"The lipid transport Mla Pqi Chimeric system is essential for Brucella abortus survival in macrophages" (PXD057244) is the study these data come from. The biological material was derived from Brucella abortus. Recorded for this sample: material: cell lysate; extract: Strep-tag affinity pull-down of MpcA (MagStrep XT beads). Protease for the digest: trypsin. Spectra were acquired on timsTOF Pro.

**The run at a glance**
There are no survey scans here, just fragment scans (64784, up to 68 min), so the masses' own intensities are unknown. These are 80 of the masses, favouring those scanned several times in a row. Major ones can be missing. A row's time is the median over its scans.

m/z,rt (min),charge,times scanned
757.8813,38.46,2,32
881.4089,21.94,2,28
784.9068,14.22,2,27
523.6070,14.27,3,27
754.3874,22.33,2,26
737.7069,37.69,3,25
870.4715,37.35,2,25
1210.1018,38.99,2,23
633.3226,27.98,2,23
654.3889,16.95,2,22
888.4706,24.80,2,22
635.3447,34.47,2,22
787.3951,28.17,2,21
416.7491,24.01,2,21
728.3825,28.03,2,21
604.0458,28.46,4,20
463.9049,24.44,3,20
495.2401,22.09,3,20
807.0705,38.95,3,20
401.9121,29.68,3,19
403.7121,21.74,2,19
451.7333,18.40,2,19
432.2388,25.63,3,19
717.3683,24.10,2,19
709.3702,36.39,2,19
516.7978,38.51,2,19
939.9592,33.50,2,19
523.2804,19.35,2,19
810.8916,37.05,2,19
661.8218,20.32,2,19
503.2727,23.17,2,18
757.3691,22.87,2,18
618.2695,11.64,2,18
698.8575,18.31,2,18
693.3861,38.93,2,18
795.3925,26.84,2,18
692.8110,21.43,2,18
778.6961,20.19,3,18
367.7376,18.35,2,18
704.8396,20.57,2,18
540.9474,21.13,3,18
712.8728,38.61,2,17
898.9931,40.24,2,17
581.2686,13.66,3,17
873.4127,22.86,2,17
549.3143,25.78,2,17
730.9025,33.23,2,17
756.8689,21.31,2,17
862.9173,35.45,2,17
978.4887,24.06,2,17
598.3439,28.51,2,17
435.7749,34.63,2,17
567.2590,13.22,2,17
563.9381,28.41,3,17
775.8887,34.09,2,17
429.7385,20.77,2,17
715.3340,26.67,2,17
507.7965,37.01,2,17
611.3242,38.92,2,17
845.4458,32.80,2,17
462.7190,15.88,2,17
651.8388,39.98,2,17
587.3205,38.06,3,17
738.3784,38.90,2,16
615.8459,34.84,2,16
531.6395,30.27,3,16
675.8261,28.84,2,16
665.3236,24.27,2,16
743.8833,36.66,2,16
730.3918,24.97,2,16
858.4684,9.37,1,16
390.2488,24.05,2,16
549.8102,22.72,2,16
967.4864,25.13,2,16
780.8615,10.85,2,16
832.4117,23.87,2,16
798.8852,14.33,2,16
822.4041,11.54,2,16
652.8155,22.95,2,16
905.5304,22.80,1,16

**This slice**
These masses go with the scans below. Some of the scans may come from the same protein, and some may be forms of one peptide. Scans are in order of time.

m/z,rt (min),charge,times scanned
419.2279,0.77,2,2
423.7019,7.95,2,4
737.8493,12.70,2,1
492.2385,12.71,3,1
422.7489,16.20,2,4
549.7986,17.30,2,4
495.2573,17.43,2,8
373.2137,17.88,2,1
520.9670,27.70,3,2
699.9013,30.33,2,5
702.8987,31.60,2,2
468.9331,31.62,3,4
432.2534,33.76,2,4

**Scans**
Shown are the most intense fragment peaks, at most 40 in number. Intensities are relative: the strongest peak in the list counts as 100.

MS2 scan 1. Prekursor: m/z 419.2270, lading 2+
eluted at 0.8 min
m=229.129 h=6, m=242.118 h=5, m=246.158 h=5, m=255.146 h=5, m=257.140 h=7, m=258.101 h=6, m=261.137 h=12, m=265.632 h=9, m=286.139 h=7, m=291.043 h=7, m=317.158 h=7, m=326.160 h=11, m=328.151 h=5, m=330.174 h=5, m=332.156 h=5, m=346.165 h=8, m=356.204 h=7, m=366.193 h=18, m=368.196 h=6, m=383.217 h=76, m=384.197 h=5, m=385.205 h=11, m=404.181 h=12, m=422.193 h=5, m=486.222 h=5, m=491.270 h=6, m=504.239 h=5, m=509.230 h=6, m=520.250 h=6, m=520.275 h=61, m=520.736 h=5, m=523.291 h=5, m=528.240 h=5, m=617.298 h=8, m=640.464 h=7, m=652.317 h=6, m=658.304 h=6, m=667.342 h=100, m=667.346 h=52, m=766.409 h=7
Peak identities:
- y2 +AR, 246.158
- y3 +H, 383.217
- y4 +H, 520.275
- y5 +F, 667.342
- y6 +V, 766.409
- y2-NH3, 229.129
- y3-NH3, 366.193
- internal-HHA, 346.165
- internal-FHH, 422.193
Potential peptides: {"AVFHHAR": "99%"}
From: 6-phosphogluconolactonase (pgl, Q578Q8)

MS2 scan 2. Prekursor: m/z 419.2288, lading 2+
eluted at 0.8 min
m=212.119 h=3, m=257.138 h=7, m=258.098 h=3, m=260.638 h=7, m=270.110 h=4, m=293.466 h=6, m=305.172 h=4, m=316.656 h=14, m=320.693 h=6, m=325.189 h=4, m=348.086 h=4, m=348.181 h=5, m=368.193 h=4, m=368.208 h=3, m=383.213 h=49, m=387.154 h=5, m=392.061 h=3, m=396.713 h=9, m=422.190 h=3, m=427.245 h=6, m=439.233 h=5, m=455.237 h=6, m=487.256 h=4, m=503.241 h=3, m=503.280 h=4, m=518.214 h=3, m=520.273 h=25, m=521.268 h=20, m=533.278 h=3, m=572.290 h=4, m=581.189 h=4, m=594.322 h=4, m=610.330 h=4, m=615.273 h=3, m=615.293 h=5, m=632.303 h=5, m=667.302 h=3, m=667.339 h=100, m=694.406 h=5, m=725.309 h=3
The same precursor as scan 1 and at about the same time. Recurring here: that scan's y3, y4 and y5.
Peak identities:
- y3 +HAR, 383.213
- y4 +H, 520.273
- y4^2, 260.638
- y5 +F, 667.339
- b4, 455.237
- y4-NH3, 503.241
- a4, 427.245
- internal-FHH, 422.190
Potential peptides: {"AVFHHAR": "90%"}
From: 6-phosphogluconolactonase (pgl, Q578Q8)

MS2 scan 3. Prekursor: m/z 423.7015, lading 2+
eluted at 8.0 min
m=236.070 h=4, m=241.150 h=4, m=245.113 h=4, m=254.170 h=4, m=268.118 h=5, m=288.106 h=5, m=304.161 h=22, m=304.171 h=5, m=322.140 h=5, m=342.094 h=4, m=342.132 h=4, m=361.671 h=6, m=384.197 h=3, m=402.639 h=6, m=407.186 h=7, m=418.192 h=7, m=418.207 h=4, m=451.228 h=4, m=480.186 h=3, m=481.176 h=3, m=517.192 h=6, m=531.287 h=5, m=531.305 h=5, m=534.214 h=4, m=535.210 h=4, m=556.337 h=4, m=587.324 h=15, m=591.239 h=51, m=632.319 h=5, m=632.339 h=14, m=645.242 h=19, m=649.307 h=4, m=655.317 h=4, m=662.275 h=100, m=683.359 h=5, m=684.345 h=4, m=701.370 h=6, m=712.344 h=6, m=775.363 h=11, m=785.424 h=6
Peak identities:
- y2 +ER, 304.161
- y4 +DD, 534.214
- y5 +G, 591.239
- y6 +A, 662.275
- y7 +L, 775.363
- y4-NH3, 517.192
- y6-NH3, 645.242
Potential peptides: {"ALAGDDER": "99%"}
From: 6-phosphogluconolactonase (pgl, Q578Q8)

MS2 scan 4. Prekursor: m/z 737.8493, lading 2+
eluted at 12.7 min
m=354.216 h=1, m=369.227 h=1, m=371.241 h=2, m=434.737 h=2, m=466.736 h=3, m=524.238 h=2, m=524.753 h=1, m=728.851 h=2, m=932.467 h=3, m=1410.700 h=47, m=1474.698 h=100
Peak identities:
- y3 +PVR, 371.241
- y7, 932.467
- y7^2, 466.736
- y8^2 +D, 524.238
- y3-NH3, 354.216
- y7-CH4SO^2, 434.737
- precursor-H2O^2, 728.851
- precursor, 1474.698
Potential peptides: {"ALAGDDEREM(ox)PVR": "90%"}
From: 6-phosphogluconolactonase (pgl, Q578Q8)

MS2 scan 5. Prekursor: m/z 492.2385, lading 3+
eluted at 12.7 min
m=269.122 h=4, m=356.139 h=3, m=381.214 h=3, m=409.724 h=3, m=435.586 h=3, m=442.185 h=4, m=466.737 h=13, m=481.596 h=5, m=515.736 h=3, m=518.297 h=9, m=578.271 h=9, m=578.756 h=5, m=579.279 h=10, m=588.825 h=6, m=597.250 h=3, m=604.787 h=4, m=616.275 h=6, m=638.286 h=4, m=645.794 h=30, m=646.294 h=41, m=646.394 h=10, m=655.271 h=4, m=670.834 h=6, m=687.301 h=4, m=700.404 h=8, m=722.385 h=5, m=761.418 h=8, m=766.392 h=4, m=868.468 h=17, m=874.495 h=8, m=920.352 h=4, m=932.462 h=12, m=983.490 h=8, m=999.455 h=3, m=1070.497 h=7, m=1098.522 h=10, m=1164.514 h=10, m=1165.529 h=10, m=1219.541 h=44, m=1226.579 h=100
Peak identities:
- y7, 932.462
- y7^2, 466.737
- y10 +GDD, 1219.541
- y11^2 +A, 645.794
- y7-CH4SO, 868.468
- y8-CH4SO, 983.490
- y8-NH3^2, 515.736
- y9-CH4SO, 1098.522
- y11-CH4SO, 1226.579
- y11^2+i, 646.294
Potential peptides: {"ALAGDDEREM(ox)PVR": "90%"}
From: 6-phosphogluconolactonase (pgl, Q578Q8)

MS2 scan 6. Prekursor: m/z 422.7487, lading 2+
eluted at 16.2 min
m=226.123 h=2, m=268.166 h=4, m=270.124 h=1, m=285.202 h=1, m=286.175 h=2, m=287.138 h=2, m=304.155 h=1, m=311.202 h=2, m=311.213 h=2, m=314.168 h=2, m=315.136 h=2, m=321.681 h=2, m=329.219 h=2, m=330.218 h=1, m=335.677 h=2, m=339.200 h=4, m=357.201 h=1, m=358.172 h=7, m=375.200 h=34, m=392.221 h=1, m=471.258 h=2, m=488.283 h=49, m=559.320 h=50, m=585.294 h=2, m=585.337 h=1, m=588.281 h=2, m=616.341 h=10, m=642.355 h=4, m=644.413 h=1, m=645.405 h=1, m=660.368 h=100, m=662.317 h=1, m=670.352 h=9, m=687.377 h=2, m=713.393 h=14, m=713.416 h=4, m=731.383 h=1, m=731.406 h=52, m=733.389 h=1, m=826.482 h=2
Peak identities:
- y3 +AER, 375.200
- y4 +I, 488.283
- y5 +A, 559.320
- y6 +T, 660.368
- y7 +A, 731.406
- b3 +LAT, 286.175
- y2-NH3, 287.138
- y3-NH3, 358.172
- y4-NH3, 471.258
- y6-H2O, 642.355
- y6-H2O^2, 321.681
- y7-H2O, 713.393
- y7-H2O^2, 357.201
- b3-H2O, 268.166
- b4-H2O, 339.200
Potential peptides: {"LATAIAER": "99%"}
From: 6-phosphogluconolactonase (pgl, Q578Q8)

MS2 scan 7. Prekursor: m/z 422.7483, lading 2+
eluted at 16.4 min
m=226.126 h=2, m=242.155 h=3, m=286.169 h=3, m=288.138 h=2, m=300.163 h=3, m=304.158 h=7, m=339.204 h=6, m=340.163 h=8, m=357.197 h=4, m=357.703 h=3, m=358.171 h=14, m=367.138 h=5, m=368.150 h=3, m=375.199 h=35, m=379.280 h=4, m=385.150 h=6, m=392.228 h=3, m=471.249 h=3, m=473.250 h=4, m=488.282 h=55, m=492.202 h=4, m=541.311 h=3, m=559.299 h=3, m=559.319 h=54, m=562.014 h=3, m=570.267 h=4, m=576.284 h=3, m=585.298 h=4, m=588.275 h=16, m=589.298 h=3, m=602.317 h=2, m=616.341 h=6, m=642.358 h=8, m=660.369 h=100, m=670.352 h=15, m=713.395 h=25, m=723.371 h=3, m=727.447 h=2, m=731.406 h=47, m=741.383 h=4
Same precursor as scan 6 and at about the same time. The peaks in common include that scan's y3, y4, y5, y6 and y7.
Peak identities:
- y2 +ER, 304.158
- y3 +A, 375.199
- y4 +I, 488.282
- y5 +A, 559.319
- y6 +T, 660.369
- y7 +A, 731.406
- y3-NH3, 358.171
- y5-H2O, 541.311
- y6-H2O, 642.358
- y7-H2O, 713.395
- y7-H2O^2, 357.197
- b4-H2O, 339.204
Potential peptides: {"LATAIAER": "99%"}
From: 6-phosphogluconolactonase (pgl, Q578Q8)

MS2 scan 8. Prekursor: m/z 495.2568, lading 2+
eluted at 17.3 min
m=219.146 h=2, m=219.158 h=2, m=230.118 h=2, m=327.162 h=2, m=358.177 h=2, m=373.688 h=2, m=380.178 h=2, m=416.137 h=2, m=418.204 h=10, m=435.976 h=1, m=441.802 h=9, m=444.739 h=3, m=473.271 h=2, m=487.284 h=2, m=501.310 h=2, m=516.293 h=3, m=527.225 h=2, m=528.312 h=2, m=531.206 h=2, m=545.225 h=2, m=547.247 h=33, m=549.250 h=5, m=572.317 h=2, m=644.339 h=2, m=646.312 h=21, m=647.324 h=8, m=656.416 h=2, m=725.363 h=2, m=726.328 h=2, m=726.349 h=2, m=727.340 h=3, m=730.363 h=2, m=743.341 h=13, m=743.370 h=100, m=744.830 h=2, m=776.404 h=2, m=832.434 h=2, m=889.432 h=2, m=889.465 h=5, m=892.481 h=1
Peak identities:
- y3 +NER, 418.204
- y4 +E, 547.247
- y5 +V, 646.312
- y6 +P, 743.370
- y6-H2O, 725.363
- y6-NH3, 726.349
- a2, 219.146
Potential peptides: {"FVPVENER": "99%"}
From: 6-phosphogluconolactonase (pgl, Q578Q8)

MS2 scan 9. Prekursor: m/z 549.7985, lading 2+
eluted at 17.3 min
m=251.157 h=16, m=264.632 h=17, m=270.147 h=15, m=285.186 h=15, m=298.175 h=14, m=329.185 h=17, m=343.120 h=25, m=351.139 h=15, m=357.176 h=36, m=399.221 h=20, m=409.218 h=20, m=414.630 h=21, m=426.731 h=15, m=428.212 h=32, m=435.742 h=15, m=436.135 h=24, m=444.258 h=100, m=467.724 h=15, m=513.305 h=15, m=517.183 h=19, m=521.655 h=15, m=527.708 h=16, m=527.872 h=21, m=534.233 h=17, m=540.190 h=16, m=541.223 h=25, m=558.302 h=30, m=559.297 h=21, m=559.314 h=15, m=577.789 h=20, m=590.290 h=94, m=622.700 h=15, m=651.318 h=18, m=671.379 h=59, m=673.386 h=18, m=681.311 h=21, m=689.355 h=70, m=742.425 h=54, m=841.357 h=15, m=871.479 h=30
Peak identities:
- y4, 444.258
- y5 +N, 558.302
- y6 +I, 671.379
- y7 +A, 742.425
- y8^2 +Q, 435.742
- b3 +LDQ, 357.176
- b4 +A, 428.212
- y8-H2O^2, 426.731
- a3, 329.185
- internal-PAT, 270.147
Potential peptides: {"LDQAINPATR": "99%"}
From: 6-phosphogluconolactonase (pgl, Q578Q8)

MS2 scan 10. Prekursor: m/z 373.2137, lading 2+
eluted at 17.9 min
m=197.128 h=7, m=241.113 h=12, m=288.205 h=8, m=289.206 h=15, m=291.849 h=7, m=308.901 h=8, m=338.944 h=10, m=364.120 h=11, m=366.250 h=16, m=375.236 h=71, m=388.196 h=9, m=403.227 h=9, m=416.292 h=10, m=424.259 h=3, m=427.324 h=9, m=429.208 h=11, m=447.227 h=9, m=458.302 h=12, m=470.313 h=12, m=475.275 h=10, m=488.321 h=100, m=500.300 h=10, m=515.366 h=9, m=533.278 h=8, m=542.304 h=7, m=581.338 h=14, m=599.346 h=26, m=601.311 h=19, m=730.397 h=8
Peak identities: no ion series assigned
Potential peptides: unassigned

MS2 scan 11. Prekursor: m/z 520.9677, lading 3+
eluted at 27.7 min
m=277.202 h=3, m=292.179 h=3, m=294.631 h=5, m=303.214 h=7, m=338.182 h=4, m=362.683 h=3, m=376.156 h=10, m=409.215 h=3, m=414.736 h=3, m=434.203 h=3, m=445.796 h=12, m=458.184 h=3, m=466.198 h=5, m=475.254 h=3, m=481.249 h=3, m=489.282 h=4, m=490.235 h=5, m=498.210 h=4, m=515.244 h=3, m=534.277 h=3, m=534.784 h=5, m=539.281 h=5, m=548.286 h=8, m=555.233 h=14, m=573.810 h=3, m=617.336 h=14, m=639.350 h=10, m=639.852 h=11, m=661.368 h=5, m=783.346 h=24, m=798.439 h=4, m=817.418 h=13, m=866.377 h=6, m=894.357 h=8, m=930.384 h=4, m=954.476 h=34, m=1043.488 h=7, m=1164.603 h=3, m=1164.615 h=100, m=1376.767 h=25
Peak identities:
- y2 +KR, 303.214
- y4 +GE, 489.282
- y6 +GA, 617.336
- y8 +AE, 817.418
- y8^2, 409.215
- y9 +H, 954.476
- y11 +PI, 1164.615
- y12^2 +L, 639.350
- y13 +V, 1376.767
- y11-H2O^2, 573.810
- internal-PIHAE, 548.286
- y12^2+i, 639.852
Potential peptides: {"ALVLPIHAEGAGEKR": "99%"}
From: 6-phosphogluconolactonase (pgl, Q578Q8)

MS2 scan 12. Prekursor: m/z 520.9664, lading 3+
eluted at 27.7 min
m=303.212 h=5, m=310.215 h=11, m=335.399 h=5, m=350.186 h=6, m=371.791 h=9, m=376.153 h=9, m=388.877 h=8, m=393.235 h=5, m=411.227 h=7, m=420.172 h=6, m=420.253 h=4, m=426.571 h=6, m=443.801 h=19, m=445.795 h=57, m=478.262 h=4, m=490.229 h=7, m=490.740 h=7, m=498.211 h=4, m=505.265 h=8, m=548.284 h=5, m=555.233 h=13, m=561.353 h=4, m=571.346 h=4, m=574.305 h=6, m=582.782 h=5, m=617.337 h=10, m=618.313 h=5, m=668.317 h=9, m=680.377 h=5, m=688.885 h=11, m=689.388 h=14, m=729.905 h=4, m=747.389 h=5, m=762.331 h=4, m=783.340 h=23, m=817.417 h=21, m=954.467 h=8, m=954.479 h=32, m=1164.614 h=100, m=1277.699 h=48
Same precursor as scan 11 and at about the same time. Recurring here: scan 11's y2, y6, y8, y9 and y11.
Peak identities:
- y2 +KR, 303.212
- y6, 617.337
- y8 +AE, 817.417
- y9 +H, 954.479
- y11 +PI, 1164.614
- y12 +L, 1277.699
- y12^3, 426.571
- y13^2 +V, 688.885
- y13-NH3^2, 680.377
- internal-VLP, 310.215
- internal-PIHAE, 548.284
- y13^2+i, 689.388
Potential peptides: {"ALVLPIHAEGAGEKR": "99%"}
From: 6-phosphogluconolactonase (pgl, Q578Q8)

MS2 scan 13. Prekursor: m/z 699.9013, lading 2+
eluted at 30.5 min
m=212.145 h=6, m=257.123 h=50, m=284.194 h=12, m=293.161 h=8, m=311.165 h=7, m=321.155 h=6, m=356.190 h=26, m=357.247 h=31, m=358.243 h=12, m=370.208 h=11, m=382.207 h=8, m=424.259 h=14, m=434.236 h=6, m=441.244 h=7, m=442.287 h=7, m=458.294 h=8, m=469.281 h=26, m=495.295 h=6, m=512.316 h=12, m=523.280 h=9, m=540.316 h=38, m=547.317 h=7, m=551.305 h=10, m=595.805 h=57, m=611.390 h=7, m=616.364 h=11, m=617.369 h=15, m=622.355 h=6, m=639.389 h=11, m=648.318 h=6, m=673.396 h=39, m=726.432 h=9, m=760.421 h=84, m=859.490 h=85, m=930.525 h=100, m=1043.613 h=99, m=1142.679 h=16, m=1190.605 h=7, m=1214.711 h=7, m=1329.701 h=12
Peak identities:
- y3 +PLK, 357.247
- y4 +T, 458.294
- y6 +GT, 616.364
- y7 +G, 673.396
- y8 +S, 760.421
- y9 +V, 859.490
- y10 +A, 930.525
- y11 +L, 1043.613
- y12 +V, 1142.679
- b3 +GQA, 257.123
- b4 +V, 356.190
- b5 +L, 469.281
- b6 +A, 540.316
- b7 +V, 639.389
- b6-NH3, 523.280
- b7-NH3, 622.355
- a6, 512.316
- a7, 611.390
Potential peptides: {"GQAVLAVSGGTTPLK": "99%"}
From: 6-phosphogluconolactonase (pgl, Q578Q8)

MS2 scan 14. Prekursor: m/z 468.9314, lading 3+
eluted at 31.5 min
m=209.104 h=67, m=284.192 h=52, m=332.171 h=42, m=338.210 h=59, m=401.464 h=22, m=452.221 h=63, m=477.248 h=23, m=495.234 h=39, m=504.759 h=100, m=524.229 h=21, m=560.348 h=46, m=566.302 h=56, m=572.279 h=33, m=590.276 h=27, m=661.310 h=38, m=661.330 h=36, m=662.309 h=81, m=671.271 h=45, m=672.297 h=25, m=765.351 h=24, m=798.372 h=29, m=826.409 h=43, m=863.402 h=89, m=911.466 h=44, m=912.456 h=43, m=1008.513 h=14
Relative to scan 12, the neutral mass is about 156.11 Da lighter. Shifted by that mass: that scan's y8 to 661.310 (y7 here), y9 to 798.372 (y8 here), y11 to 1008.513 (y10 here).
Peak identities:
- y6, 590.276
- y7 +A, 661.310
- y8 +H, 798.372
- y9 +I, 911.466
- y10 +P, 1008.513
- y10^2, 504.759
- b3 +ALV, 284.192
- y6-H2O, 572.279
Potential peptides: {"ALVLPIHAEGAGEK": "90%"}
From: 6-phosphogluconolactonase (pgl, Q578Q8)

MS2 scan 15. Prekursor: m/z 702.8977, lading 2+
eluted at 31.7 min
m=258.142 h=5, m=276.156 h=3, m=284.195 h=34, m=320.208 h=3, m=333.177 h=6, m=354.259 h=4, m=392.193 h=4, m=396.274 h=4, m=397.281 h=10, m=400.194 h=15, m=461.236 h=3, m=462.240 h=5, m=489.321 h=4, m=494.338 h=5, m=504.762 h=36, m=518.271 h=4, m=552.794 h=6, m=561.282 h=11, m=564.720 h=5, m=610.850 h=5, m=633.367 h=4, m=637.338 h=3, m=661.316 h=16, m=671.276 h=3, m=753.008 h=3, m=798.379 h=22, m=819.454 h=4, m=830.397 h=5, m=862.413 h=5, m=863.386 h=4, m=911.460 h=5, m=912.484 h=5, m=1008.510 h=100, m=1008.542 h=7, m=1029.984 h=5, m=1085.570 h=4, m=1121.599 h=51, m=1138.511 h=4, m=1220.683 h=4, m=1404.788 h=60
The same neutral mass as scan 14, in a different charge state and at about the same time. The peaks in common include that scan's b3, y7, y8, y9, y10 and y10^2.
Peak identities:
- y2 +EK, 276.156
- y3 +G, 333.177
- y5 +GA, 461.236
- y7 +AE, 661.316
- y8 +H, 798.379
- y9 +I, 911.460
- y10 +P, 1008.510
- y10^2, 504.762
- y11 +L, 1121.599
- b3 +ALV, 284.195
- b4 +L, 397.281
- b5 +P, 494.338
- y2-H2O, 258.142
- y11-NH3^2, 552.794
- precursor, 1404.788
Potential peptides: {"ALVLPIHAEGAGEK": "99%"}
From: 6-phosphogluconolactonase (pgl, Q578Q8)

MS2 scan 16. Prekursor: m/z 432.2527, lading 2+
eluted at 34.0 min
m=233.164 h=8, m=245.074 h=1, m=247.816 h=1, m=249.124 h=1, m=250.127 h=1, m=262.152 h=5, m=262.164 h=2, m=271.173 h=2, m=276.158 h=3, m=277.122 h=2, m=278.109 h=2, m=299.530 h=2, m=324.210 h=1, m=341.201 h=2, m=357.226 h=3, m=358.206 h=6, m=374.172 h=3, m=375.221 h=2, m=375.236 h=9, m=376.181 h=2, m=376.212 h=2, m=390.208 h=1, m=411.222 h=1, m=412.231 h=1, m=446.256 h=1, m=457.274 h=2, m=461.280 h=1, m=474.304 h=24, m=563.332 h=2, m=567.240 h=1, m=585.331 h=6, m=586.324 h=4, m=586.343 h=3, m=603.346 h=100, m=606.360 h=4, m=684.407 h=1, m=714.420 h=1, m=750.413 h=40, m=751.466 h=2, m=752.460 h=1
Peak identities:
- y2 +SR, 262.152
- y3 +L, 375.236
- y4 +V, 474.304
- y5 +E, 603.346
- y6 +F, 750.413
- b3 +LFE, 390.208
- y3-H2O, 357.226
- y3-NH3, 358.206
- y4-NH3, 457.274
- y5-H2O, 585.331
- y5-NH3, 586.324
- a2, 233.164
Potential peptides: {"LFEVLSR": "99%"}
From: 6-phosphogluconolactonase (pgl, Q578Q8)

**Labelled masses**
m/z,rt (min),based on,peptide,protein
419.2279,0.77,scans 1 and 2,AVFHHAR,pgl
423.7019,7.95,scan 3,ALAGDDER,pgl
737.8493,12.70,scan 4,ALAGDDEREM(ox)PVR,pgl
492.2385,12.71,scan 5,ALAGDDEREM(ox)PVR,pgl
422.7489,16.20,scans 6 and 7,LATAIAER,pgl
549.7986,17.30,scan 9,LDQAINPATR,pgl
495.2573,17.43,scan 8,FVPVENER,pgl
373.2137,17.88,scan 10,no label,-
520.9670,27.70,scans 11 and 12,ALVLPIHAEGAGEKR,pgl
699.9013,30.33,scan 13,GQAVLAVSGGTTPLK,pgl
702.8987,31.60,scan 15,ALVLPIHAEGAGEK,pgl
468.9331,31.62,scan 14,ALVLPIHAEGAGEK,pgl
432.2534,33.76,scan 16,LFEVLSR,pgl

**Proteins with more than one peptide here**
- Scans 1, 2, 3, 4, 5, 6, 7, 8, 9, 11, 12, 13, 14, 15 and 16: 10 peptides of 6-phosphogluconolactonase (pgl, Q578Q8). These scans cover residues 26-55, 72-79, 150-174 and 204-223 of its 232 residues.